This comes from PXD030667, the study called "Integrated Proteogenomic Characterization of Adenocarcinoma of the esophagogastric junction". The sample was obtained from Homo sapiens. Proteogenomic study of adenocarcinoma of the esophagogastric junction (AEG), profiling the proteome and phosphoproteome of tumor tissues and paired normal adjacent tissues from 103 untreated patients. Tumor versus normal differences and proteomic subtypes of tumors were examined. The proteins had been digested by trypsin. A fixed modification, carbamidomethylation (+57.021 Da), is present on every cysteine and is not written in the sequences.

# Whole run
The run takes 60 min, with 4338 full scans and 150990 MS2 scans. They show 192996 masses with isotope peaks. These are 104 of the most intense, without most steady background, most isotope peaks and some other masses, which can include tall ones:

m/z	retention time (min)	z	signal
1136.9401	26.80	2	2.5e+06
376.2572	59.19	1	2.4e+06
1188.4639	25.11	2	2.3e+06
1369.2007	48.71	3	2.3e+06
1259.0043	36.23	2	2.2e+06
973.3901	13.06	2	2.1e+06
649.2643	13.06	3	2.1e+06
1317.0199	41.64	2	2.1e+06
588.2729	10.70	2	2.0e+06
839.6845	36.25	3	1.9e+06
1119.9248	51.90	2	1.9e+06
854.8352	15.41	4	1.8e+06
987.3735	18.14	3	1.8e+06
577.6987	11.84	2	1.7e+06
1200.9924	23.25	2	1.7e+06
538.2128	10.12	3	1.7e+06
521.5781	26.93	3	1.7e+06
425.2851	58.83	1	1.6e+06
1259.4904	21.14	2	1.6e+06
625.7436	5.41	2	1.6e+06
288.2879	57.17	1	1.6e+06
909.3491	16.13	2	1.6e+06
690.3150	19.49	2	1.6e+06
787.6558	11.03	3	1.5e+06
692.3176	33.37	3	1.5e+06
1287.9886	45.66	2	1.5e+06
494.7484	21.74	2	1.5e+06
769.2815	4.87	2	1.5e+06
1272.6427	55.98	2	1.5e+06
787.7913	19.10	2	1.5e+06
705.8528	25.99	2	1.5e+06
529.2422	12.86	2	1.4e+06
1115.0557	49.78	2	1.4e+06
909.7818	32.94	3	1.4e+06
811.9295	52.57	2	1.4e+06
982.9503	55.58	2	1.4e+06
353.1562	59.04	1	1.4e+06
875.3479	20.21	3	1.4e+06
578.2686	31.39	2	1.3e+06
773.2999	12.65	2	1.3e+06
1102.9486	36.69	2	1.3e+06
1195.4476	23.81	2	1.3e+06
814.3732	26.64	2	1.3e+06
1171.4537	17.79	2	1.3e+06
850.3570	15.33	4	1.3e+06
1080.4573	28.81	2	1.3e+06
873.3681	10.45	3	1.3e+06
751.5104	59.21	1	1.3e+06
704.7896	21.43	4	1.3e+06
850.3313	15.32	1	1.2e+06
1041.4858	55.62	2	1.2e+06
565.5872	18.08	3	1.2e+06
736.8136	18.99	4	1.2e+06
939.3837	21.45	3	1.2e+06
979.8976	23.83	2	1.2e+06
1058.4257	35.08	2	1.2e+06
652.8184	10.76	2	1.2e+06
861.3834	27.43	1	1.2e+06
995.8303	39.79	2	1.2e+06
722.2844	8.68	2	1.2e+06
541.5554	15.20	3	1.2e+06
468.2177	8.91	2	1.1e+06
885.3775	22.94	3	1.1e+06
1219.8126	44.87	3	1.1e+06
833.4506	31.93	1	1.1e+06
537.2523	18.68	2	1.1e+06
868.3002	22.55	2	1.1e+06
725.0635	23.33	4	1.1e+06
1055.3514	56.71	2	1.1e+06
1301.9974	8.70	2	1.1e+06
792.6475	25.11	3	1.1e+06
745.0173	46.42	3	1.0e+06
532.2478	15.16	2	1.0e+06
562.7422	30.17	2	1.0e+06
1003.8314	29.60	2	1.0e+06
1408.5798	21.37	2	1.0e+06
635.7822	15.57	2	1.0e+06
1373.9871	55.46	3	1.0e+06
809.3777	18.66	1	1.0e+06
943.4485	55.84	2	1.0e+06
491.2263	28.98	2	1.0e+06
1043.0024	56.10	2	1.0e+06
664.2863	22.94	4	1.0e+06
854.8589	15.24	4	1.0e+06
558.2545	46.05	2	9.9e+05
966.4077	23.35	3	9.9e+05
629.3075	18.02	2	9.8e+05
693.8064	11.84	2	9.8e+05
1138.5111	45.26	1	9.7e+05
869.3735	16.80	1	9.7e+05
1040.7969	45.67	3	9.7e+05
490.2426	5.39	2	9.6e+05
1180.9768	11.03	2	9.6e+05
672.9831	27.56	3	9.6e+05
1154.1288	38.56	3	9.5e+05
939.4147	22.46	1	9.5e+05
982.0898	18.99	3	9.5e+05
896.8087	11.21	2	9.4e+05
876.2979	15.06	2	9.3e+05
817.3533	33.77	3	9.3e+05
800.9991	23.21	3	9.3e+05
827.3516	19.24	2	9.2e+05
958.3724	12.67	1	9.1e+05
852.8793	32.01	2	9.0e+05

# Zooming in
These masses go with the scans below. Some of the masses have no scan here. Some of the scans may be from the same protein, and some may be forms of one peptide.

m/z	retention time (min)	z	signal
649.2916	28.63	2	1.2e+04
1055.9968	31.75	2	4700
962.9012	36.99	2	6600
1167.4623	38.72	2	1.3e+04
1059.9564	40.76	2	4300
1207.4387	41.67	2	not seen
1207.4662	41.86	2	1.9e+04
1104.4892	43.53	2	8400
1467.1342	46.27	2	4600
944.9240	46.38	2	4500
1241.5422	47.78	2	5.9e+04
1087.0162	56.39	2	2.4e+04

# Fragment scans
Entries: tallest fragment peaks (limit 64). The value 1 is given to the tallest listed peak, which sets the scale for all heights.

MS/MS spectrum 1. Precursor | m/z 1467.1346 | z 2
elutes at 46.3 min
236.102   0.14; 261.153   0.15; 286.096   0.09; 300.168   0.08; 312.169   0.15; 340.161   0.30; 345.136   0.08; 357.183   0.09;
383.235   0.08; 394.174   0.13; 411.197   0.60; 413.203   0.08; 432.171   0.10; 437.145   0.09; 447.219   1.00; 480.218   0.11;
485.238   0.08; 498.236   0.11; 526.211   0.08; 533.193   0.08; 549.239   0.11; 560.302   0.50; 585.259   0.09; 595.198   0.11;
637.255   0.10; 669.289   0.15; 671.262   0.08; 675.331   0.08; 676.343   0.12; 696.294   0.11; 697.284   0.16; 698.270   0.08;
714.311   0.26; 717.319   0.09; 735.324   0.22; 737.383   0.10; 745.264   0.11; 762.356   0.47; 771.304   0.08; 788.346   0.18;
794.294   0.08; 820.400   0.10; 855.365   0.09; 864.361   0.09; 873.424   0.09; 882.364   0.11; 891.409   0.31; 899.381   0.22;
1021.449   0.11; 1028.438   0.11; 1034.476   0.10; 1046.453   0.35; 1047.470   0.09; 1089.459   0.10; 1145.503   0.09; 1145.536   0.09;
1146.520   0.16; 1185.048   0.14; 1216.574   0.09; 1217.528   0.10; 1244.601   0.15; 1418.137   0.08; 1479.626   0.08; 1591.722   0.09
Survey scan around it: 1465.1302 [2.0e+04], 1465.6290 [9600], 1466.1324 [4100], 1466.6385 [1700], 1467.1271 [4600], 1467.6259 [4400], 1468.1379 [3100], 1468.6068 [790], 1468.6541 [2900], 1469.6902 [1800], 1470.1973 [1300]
Putative peptide: PNQASSEGQFVVLS(+79.97)SSQSEESDLGEGGK
Estimated confidence: 0.70
Also possible: PNQASSEGQFVVLSSSQS(+79.97)EESDLGEGGK, 0.20
Localization is not certain.
From: DCC-interacting protein 13-alpha (APPL1, Q9UKG1)
Annotation, taking the likeliest candidate: y3 at 261.153, y5 at 447.219, y6 at 560.302, y7 at 675.331, y8 at 762.356, y9 at 891.409, b3 at 340.161, b4 at 411.197, b5 at 498.236, b6 at 585.259, b7 at 714.311, b9 at 899.381, b10 at 1046.453, b11 at 1145.536, b12 at 1244.601, y11-H2O at 1089.459, y12-H2O at 1217.528, y16-H3PO4 at 1591.722, b4-NH3 at 394.174, b5-H2O at 480.218, b7-H2O at 696.294, b7-NH3 at 697.284, b9-NH3 at 882.364, b10-H2O at 1028.438, a3 at 312.169, parent-H3PO4++ at 1418.137, internal-SQSE at 432.171

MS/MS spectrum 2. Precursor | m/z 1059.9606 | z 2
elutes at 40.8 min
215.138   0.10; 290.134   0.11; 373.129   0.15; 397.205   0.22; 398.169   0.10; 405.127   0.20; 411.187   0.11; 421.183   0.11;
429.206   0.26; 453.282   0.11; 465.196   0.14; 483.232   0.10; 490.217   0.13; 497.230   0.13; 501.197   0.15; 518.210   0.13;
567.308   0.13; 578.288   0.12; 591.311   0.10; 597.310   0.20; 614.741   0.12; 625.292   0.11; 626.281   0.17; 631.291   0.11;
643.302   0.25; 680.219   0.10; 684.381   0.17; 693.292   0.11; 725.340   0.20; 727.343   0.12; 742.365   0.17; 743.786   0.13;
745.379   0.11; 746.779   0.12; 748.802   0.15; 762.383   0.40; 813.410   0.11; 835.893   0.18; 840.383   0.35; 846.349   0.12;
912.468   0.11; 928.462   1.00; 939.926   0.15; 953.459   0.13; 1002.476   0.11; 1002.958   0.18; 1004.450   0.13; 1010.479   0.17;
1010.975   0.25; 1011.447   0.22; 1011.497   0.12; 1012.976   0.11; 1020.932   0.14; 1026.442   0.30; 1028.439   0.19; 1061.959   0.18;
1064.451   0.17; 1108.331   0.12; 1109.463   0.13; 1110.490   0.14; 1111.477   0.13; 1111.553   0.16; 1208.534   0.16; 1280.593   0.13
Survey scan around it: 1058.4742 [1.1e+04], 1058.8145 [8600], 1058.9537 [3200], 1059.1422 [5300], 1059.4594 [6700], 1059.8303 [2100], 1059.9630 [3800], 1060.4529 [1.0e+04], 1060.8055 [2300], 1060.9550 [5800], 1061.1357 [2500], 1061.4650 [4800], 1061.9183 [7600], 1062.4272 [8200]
Putative peptide: VNQSALEAVT(+79.97)PS(+79.97)PSFQQR
Estimated confidence: 0.90
Also possible: nothing close
From: DCC-interacting protein 13-alpha (APPL1, Q9UKG1)
Annotation: y4 at 578.288, y6 at 762.383, y8 at 1026.442, b4 at 429.206, b7 at 742.365, b8 at 813.410, b9 at 912.468, y8-H3PO4 at 928.462, y9-H3PO4 at 1109.463, y10-H3PO4 at 1208.534, y15-H3PO4++ at 840.383, b7-NH3 at 725.340, parent-H3PO4++ at 1010.975

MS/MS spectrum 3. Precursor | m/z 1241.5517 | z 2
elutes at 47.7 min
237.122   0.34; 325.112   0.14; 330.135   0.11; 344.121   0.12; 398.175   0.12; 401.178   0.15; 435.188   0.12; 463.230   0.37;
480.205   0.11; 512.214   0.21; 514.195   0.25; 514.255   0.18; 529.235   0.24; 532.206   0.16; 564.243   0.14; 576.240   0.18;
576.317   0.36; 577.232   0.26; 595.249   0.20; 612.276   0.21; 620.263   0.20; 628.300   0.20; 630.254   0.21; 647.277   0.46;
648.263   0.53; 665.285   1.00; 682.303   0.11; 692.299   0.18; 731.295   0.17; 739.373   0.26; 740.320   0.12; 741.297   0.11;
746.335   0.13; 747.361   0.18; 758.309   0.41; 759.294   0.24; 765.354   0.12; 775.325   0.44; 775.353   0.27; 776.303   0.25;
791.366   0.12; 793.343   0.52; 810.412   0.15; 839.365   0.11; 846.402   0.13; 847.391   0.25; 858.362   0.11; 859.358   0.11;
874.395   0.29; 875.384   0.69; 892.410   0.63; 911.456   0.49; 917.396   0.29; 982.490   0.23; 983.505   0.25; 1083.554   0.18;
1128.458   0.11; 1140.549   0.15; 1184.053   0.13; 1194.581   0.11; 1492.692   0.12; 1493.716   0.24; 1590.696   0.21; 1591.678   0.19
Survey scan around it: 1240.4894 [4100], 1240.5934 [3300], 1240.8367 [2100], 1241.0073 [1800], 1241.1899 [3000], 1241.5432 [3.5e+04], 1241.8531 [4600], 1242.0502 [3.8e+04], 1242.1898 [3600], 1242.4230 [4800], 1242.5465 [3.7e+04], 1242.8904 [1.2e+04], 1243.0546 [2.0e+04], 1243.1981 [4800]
Putative peptide: TYNTNAQVPDS(+79.97)AGTATAYLCGVK
Estimated confidence: 0.99
Also possible: nothing close
From: Alkaline phosphatase, tissue-nonspecific isozyme (ALPL, P05186)
Annotation: y4 at 463.230, y5 at 576.317, y6 at 739.373, y7 at 810.412, y8 at 911.456, y9 at 982.490, y10 at 1083.554, y11 at 1140.549, y15 at 1590.696, b4 at 480.205, b6 at 665.285, b7 at 793.343, b8 at 892.410, y12-NH3 at 1194.581, y15-H3PO4 at 1492.692, b5-H2O at 576.240, b6-H2O at 647.277, b6-NH3 at 648.263, b7-H2O at 775.325, b7-NH3 at 776.303, b8-H2O at 874.395, b8-NH3 at 875.384, a2 at 237.122, internal-NTNA at 401.178

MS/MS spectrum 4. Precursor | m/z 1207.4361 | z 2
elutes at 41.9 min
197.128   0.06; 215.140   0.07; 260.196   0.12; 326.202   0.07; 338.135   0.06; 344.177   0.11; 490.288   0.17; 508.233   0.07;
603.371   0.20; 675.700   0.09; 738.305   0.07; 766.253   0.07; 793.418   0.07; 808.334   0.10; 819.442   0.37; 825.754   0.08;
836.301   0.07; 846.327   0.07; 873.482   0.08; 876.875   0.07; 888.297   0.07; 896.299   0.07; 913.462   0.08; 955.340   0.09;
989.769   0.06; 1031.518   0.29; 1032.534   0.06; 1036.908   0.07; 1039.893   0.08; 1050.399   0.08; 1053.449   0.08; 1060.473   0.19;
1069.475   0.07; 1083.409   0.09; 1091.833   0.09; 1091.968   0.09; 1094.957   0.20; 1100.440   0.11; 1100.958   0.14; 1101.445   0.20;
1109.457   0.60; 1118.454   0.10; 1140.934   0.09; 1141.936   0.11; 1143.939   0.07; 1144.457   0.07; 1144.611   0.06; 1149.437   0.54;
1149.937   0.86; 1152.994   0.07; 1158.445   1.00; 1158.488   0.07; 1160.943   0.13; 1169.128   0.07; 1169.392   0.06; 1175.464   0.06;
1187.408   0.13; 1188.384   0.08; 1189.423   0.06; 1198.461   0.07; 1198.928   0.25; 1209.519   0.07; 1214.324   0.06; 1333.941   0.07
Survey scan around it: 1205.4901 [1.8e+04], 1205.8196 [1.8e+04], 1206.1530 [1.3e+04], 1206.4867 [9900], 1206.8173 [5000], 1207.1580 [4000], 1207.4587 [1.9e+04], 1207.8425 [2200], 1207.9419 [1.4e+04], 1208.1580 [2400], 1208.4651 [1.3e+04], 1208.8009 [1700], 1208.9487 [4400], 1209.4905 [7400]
Putative peptide: DTYSDRS(+79.97)GSS(+79.97)S(+79.97)PDSEITELK
Estimated confidence: 0.25
Also possible: DTYSDRSGS(+79.97)S(+79.97)S(+79.97)PDSEITELK, 0.20; DTYSDRS(+79.97)GS(+79.97)SS(+79.97)PDSEITELK, 0.15; DTYSDRS(+79.97)GS(+79.97)S(+79.97)SPDSEITELK, 0.05
Localization is not certain.
From: CTP synthase 1 (CTPS1, P17812), if the peptide is right
Annotation, taking the likeliest candidate: y2 at 260.196, y4 at 490.288, y5 at 603.371, y7 at 819.442, y9 at 1031.518, y19++ at 1149.937, b6 at 738.305, parent-H3PO4++ at 1158.445, parent-NH3++ at 1198.928, internal-IT-H2O at 197.128, internal-IT at 215.140

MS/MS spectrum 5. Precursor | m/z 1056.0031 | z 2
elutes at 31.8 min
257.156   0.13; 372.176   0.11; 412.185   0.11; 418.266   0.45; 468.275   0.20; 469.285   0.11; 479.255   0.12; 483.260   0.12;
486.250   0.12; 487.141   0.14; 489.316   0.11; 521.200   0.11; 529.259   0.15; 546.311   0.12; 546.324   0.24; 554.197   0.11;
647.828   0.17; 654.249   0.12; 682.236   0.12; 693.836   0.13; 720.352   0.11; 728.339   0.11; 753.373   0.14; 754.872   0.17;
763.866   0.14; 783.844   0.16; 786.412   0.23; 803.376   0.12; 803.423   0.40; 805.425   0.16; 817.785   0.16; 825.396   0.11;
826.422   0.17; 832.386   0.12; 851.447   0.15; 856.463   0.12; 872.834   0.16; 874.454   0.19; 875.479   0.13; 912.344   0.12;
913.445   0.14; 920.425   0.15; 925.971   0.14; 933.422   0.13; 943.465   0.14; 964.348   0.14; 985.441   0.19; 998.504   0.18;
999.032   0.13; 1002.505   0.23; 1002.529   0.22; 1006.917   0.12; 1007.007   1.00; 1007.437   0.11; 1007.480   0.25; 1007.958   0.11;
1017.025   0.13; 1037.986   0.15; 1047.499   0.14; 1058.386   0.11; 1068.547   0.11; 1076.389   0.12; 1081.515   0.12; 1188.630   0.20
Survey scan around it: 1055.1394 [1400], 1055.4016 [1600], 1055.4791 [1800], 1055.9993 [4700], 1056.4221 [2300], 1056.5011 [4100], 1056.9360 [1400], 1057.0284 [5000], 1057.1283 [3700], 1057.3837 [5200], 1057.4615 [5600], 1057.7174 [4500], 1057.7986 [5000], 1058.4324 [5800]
Putative peptide: KQS(+79.97)EELQSVQAQEGALGTK
Estimated confidence: 0.90
Also possible: nothing close
From: Centromere protein O (CENPO, Q9BU64)
Annotation: y4 at 418.266, y6 at 546.324, y8 at 803.423, y9 at 874.454, y10 at 1002.529, y12 at 1188.630, b2 at 257.156, b5 at 682.236, y8-NH3 at 786.412, y9-H2O at 856.463, b7-H3PO4 at 825.396, a5 at 654.249, parent-H3PO4++ at 1007.007, parent-NH3++ at 1047.499, internal-EEL at 372.176

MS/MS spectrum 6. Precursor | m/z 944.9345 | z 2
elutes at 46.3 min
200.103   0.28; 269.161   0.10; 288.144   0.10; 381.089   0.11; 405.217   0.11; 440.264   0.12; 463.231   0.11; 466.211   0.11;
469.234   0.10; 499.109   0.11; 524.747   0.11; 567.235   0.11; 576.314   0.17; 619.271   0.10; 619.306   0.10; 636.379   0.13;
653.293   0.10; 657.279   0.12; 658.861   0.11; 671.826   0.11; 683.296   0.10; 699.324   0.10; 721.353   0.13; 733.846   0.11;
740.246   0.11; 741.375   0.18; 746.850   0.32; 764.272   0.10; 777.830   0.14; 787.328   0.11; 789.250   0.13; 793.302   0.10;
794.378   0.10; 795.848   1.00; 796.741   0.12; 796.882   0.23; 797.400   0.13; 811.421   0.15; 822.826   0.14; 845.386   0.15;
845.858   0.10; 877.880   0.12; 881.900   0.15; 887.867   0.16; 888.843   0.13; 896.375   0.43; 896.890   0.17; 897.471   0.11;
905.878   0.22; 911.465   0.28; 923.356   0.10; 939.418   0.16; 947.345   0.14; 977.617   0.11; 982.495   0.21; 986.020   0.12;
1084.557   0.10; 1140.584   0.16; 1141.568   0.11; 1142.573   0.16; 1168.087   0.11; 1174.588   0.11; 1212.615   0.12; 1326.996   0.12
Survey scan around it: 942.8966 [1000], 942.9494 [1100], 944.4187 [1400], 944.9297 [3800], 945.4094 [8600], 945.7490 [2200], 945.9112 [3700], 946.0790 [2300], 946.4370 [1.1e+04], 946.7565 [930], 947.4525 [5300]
Compared with scan 3, the neutral mass is about 593.23 Da lighter. Recurring here: that scan's y4, y5, y8 and y9. Moved by the same mass: that scan's b7 to 200.103 (b2 here).
Putative peptide: AQVPDS(+79.97)AGTATAYLCGVK
Estimated confidence: 0.75
Also possible: nothing close
From: Alkaline phosphatase, tissue-nonspecific isozyme (ALPL, P05186), if the peptide is right
Annotation: y4 at 463.231, y5 at 576.314, y8 at 911.465, y9 at 982.495, y11 at 1140.584, y15++ at 795.848, y16++ at 845.386, b2 at 200.103, y15-H3PO4++ at 746.850, y15-NH3++ at 787.328

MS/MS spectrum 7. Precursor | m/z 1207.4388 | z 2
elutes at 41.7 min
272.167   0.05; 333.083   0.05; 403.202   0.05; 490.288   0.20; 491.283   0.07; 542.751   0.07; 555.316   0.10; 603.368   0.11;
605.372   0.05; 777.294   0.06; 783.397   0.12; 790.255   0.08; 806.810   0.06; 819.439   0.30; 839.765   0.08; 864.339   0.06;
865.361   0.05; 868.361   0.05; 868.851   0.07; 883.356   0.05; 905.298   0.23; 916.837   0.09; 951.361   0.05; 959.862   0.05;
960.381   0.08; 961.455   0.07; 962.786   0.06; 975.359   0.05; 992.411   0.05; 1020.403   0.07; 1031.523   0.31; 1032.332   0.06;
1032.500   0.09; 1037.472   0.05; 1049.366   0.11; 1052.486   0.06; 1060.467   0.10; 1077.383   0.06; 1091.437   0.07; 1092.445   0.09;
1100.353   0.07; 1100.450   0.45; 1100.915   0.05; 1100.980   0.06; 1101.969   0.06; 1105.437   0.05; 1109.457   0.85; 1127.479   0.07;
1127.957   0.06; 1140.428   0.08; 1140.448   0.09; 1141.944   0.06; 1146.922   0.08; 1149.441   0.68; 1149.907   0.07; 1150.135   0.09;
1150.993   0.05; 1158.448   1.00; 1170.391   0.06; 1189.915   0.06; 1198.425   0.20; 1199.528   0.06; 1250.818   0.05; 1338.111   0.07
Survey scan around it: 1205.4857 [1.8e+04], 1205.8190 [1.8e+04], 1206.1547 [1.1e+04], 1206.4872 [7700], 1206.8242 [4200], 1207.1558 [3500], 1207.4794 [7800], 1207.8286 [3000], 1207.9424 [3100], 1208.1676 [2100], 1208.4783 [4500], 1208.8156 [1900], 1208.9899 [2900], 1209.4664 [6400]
Putative peptide: DTYSDRS(+79.97)GSS(+79.97)S(+79.97)PDSEITELK
Estimated confidence: 0.30
Also possible: DTYS(+79.97)DRSGSS(+79.97)S(+79.97)PDSEITELK, 0.20; DT(+79.97)YSDRSGSS(+79.97)S(+79.97)PDSEITELK, 0.10; DTYSDRSGS(+79.97)S(+79.97)S(+79.97)PDSEITELK, 0.05
Localization is not certain.
From: CTP synthase 1 (CTPS1, P17812), if the peptide is right
Annotation, taking the likeliest candidate: y4 at 490.288, y5 at 603.368, y7 at 819.439, y9 at 1031.523, y15++ at 916.837, y19++ at 1149.907, b7 at 905.298, b9 at 1049.366, b16++ at 962.786, y19-H3PO4++ at 1100.915, b8-H3PO4 at 864.339, b9-H3PO4 at 951.361, b9-NH3 at 1032.332, parent-H3PO4++ at 1158.448, parent-H2O++ at 1198.425

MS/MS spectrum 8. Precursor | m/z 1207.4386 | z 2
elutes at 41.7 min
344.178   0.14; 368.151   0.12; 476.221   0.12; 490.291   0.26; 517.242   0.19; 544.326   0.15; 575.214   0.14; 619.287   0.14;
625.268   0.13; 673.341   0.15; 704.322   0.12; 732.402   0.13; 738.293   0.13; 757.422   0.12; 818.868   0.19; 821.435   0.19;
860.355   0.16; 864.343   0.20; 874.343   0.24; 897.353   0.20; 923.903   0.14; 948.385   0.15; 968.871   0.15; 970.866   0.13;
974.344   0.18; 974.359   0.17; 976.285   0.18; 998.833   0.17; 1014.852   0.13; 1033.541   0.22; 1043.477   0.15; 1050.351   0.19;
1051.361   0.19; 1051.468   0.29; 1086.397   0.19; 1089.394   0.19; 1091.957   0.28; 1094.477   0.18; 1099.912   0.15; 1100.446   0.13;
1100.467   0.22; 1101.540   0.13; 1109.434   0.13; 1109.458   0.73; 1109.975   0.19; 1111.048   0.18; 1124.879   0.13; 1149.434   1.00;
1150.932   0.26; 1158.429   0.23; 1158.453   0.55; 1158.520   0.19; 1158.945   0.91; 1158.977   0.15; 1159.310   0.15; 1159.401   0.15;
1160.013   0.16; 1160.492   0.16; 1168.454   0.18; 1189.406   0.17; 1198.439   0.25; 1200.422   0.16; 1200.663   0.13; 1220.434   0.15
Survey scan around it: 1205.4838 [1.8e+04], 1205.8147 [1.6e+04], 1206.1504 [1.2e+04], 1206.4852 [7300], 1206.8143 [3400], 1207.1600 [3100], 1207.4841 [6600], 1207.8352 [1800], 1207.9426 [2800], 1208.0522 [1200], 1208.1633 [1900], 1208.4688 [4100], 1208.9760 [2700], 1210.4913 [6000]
Putative peptide: DTYSDRS(+79.97)GSS(+79.97)S(+79.97)PDSEITELK
Estimated confidence: 0.10
Also possible: DTYSDRSGSS(+79.97)S(+79.97)PDS(+79.97)EITELK, 0.05; DTYSDRS(+79.97)GSS(+79.97)SPDS(+79.97)EITELK, 0.05; DTYSDRS(+79.97)GSSS(+79.97)PDS(+79.97)EITELK, 0.05
Localization is not certain.
From: CTP synthase 1 (CTPS1, P17812), if the peptide is right
Annotation, taking the likeliest candidate: y4 at 490.291, y6 at 732.402, y16++ at 974.359, b6 at 738.293, y17-H3PO4++ at 968.871, b8-H3PO4 at 864.343, parent-H3PO4++ at 1158.453, parent-H2O++ at 1198.439, parent-H3PO4++ isotope at 1158.945

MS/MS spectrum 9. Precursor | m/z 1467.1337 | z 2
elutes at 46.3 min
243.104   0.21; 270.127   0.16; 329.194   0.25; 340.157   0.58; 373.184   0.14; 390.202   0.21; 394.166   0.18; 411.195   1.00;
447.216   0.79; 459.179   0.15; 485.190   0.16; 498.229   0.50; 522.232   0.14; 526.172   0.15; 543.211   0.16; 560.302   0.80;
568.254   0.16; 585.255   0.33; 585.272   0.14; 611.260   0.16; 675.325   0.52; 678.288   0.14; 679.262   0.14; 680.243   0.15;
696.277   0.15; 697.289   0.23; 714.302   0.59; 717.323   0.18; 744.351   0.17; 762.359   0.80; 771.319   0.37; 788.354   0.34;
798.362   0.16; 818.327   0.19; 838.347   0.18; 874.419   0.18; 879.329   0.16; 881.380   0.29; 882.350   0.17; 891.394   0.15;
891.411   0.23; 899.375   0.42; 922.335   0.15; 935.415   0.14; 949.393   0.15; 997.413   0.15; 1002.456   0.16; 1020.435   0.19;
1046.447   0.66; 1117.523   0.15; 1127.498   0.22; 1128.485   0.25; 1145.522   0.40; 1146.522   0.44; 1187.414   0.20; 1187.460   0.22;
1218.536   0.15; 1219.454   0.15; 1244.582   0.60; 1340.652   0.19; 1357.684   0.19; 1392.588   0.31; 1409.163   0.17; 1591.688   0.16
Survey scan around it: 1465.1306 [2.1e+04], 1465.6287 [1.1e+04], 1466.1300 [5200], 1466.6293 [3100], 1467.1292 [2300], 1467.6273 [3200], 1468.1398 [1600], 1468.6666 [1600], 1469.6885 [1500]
Putative peptide: PNQASSEGQFVVLSSSQS(+79.97)EESDLGEGGK
Estimated confidence: 0.35
Also possible: PNQASSEGQFVVLSS(+79.97)SQSEESDLGEGGK, 0.25; PNQASSEGQFVVLSSS(+79.97)QSEESDLGEGGK, 0.20; PNQASSEGQFVVLS(+79.97)SSQSEESDLGEGGK, 0.15
Localization is not certain.
From: DCC-interacting protein 13-alpha (APPL1, Q9UKG1)
Annotation, taking the likeliest candidate: y4 at 390.202, y5 at 447.216, y6 at 560.302, y7 at 675.325, y8 at 762.359, y9 at 891.411, y10 at 1020.435, y11 at 1187.460, y23++ at 1218.536, b3 at 340.157, b4 at 411.195, b5 at 498.229, b6 at 585.255, b7 at 714.302, b8 at 771.319, b9 at 899.375, b10 at 1046.447, b11 at 1145.522, b12 at 1244.582, b13 at 1357.684, y8-H2O at 744.351, y10-H2O at 1002.456, y16-H3PO4 at 1591.688, y18-H2O++ at 935.415, b4-NH3 at 394.166, b7-H2O at 696.277, b7-NH3 at 697.289, b9-H2O at 881.380, b9-NH3 at 882.350, b11-H2O at 1127.498, b11-NH3 at 1128.485, b13-NH3 at 1340.652, a11 at 1117.523, b11 isotope at 1146.522

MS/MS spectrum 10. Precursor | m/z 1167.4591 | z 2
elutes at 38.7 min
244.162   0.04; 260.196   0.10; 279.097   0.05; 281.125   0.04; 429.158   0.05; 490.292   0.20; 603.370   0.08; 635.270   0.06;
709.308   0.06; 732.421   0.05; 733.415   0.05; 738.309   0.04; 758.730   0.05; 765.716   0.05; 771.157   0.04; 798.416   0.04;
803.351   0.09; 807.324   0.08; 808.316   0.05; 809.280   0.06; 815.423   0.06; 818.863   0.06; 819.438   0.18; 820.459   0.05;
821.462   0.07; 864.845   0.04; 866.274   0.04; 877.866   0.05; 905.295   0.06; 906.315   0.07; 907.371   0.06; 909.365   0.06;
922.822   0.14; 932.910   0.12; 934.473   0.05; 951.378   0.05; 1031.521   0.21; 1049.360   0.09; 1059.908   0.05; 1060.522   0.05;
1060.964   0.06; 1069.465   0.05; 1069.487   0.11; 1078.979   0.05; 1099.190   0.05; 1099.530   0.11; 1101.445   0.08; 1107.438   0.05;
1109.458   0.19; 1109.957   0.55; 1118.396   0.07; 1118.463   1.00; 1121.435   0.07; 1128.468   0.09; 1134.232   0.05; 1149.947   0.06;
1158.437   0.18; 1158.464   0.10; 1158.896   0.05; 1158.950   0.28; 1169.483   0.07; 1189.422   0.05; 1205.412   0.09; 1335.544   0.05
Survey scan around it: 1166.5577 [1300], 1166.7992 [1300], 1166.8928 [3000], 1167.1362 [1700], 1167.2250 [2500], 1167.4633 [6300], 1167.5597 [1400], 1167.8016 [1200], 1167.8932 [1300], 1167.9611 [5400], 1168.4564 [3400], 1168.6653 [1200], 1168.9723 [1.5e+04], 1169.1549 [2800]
Putative peptide: DTYSDRS(+79.97)GSSS(+79.97)PDSEITELK
Estimated confidence: 0.45
Also possible: DTYSDRS(+79.97)GSS(+79.97)SPDSEITELK, 0.15; DTYSDRSGS(+79.97)SS(+79.97)PDSEITELK, 0.15; DTYS(+79.97)DRSGSSS(+79.97)PDSEITELK, 0.05
Localization is not certain.
From: CTP synthase 1 (CTPS1, P17812)
Annotation, taking the likeliest candidate: y2 at 260.196, y4 at 490.292, y5 at 603.370, y6 at 732.421, y7 at 819.438, y8 at 934.473, y9 at 1031.521, y19++ at 1109.957, b6 at 738.309, b7 at 905.295, b9 at 1049.360, b15++ at 866.274, b16++ at 922.822, y19-H3PO4++ at 1060.964, y19-NH3++ at 1101.445, b7-H3PO4 at 807.324, b9-H3PO4 at 951.378, b10-H2O at 1118.396, b11-H3PO4 at 1205.412, parent-H3PO4++ at 1118.463, parent-H2O++ at 1158.464, parent-NH3++ at 1158.950, internal-PDSE at 429.158

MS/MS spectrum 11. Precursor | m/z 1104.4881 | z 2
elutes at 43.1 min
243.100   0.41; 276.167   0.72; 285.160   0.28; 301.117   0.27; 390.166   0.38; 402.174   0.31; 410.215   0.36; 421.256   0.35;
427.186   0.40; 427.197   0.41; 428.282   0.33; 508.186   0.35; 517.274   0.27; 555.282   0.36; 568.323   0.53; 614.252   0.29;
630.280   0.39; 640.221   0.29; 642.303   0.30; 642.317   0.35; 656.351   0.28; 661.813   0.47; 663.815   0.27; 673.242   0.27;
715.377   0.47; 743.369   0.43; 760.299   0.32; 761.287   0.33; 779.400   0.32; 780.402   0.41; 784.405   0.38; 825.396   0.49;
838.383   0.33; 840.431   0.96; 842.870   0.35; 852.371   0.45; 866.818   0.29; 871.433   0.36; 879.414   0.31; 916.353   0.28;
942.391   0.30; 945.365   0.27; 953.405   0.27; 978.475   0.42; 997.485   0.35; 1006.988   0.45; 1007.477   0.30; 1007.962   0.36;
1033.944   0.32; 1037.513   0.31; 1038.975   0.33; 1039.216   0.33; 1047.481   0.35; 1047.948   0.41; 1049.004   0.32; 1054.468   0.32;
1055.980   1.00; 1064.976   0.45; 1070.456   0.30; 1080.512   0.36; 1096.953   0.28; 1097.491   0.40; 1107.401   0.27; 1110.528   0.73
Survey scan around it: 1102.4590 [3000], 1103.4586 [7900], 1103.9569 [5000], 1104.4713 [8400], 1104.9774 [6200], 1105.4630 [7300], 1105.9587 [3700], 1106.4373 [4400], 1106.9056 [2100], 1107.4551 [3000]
Putative peptide: TQSQQGLQENSS(+79.97)GQSFFVR
Estimated confidence: 0.45
Also possible: TQSQQGLQENS(+79.97)SGQSFFVR, 0.40
Localization is not certain.
From: B-cell receptor CD22 (CD22, P20273)
Annotation, taking the likeliest candidate: y3 at 421.256, y4 at 568.323, y7 at 840.431, b6 at 630.280, b7 at 743.369, b8 at 871.433, y10-H3PO4 at 1110.528, b4-H2O at 427.197, b10-NH3 at 1097.491, a7 at 715.377

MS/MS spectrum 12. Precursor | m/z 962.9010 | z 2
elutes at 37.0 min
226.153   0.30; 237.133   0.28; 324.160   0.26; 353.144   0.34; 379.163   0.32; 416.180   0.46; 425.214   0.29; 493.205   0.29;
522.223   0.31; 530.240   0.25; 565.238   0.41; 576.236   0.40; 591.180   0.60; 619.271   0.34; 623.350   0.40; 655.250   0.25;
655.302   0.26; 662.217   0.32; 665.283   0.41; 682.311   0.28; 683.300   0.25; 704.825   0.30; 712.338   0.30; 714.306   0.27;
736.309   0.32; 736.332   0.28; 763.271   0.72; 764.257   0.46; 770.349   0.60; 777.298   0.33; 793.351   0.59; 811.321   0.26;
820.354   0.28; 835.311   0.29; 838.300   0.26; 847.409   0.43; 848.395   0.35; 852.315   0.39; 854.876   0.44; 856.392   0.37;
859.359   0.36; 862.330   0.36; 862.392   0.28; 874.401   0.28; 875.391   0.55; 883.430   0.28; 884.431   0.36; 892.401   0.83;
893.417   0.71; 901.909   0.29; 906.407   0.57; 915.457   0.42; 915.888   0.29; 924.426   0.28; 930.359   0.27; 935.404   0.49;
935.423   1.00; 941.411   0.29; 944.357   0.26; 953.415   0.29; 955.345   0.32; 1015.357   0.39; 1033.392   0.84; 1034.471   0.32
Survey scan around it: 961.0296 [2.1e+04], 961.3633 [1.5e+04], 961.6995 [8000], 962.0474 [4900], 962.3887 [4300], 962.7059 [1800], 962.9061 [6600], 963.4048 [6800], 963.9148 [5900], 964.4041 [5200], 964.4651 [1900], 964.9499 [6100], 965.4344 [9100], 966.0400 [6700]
Putative peptide: TYNTNAQVPDS(+79.97)AGTATAY
Estimated confidence: 0.25
Also possible: TYNTNAQVPDSAGTAT(+79.97)AY, 0.20; TYNTNAQVPDSAGT(+79.97)ATAY, 0.10
Localization is not certain.
From: Alkaline phosphatase, tissue-nonspecific isozyme (ALPL, P05186), if the peptide is right
Annotation, taking the likeliest candidate: y10 at 1033.392, b3 at 379.163, b7 at 793.351, b8-H2O at 874.401, b8-NH3 at 875.391, internal-YNTN at 493.205

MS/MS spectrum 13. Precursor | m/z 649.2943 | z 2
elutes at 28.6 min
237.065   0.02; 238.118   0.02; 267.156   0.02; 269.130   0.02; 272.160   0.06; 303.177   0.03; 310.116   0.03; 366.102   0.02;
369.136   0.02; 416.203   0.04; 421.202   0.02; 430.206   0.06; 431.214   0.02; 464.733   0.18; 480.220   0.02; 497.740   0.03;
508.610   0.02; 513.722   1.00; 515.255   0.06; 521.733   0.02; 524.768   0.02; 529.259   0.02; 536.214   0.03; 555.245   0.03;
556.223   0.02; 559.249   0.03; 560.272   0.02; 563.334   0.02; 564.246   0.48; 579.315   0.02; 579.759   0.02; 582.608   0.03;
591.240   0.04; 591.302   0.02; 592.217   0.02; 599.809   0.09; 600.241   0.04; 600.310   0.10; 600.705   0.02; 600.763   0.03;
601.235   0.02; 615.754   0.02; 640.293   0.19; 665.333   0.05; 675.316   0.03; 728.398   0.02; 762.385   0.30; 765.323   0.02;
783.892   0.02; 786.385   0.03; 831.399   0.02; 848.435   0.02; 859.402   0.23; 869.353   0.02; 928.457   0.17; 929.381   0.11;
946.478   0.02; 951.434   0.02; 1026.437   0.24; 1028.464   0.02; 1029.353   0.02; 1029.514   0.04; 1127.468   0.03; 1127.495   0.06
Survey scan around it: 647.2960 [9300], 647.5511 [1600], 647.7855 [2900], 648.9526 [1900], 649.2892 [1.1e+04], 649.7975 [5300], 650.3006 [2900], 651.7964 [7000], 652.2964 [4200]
Putative peptide: AVTPS(+79.97)PSFQQR
Estimated confidence: 0.99
Also possible: nothing close
From: DCC-interacting protein 13-alpha (APPL1, Q9UKG1)
Annotation: y2 at 303.177, y5 at 665.333, y6 at 762.385, y7 at 929.381, y8 at 1026.437, y8++ at 513.722, y9 at 1127.495, y9++ at 564.246, b3 at 272.160, b5 at 536.214, y7-H3PO4 at 831.399, y7-H3PO4++ at 416.203, y8-H3PO4 at 928.457, y8-H3PO4++ at 464.733, y9-H3PO4 at 1029.514, y9-H3PO4++ at 515.255, y9-H2O++ at 555.245, parent-H3PO4++ at 600.310, parent-H2O++ at 640.293, internal-TPS(+79.97) at 366.102

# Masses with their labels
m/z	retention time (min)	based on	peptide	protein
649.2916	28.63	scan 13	AVTPS(+79.97)PSFQQR	APPL1
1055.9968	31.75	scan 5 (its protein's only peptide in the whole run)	KQS(+79.97)EELQSVQAQEGALGTK	CENPO (rests on one peptide)
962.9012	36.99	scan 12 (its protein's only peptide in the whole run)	TYNTNAQVPDS(+79.97)AGTATAY (only a guess)	ALPL, if the peptide is right (rests on one peptide)
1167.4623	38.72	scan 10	DTYSDRS(+79.97)GSSS(+79.97)PDSEITELK (site uncertain)	CTPS1
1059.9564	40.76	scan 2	VNQSALEAVT(+79.97)PS(+79.97)PSFQQR	APPL1
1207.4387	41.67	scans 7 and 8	DTYSDRS(+79.97)GSS(+79.97)S(+79.97)PDSEITELK (only a guess)	CTPS1, if the peptide is right
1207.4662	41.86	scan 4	DTYSDRS(+79.97)GSS(+79.97)S(+79.97)PDSEITELK (only a guess)	CTPS1, if the peptide is right
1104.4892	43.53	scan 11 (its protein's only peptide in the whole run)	TQSQQGLQENSS(+79.97)GQSFFVR (site uncertain)	CD22 (rests on one peptide)
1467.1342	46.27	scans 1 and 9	PNQASSEGQFVVLS(+79.97)SSQSEESDLGEGGK (site uncertain)	APPL1
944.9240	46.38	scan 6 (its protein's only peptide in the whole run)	AQVPDS(+79.97)AGTATAYLCGVK (uncertain)	ALPL, if the peptide is right (rests on one peptide)
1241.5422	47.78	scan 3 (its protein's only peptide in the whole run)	TYNTNAQVPDS(+79.97)AGTATAYLCGVK	ALPL (rests on one peptide)
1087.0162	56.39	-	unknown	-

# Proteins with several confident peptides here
- Scans 1, 2, 9 and 13: 3 peptides of DCC-interacting protein 13-alpha (APPL1, Q9UKG1). These scans cover residues 390-407 and 676-703 of its 709 residues.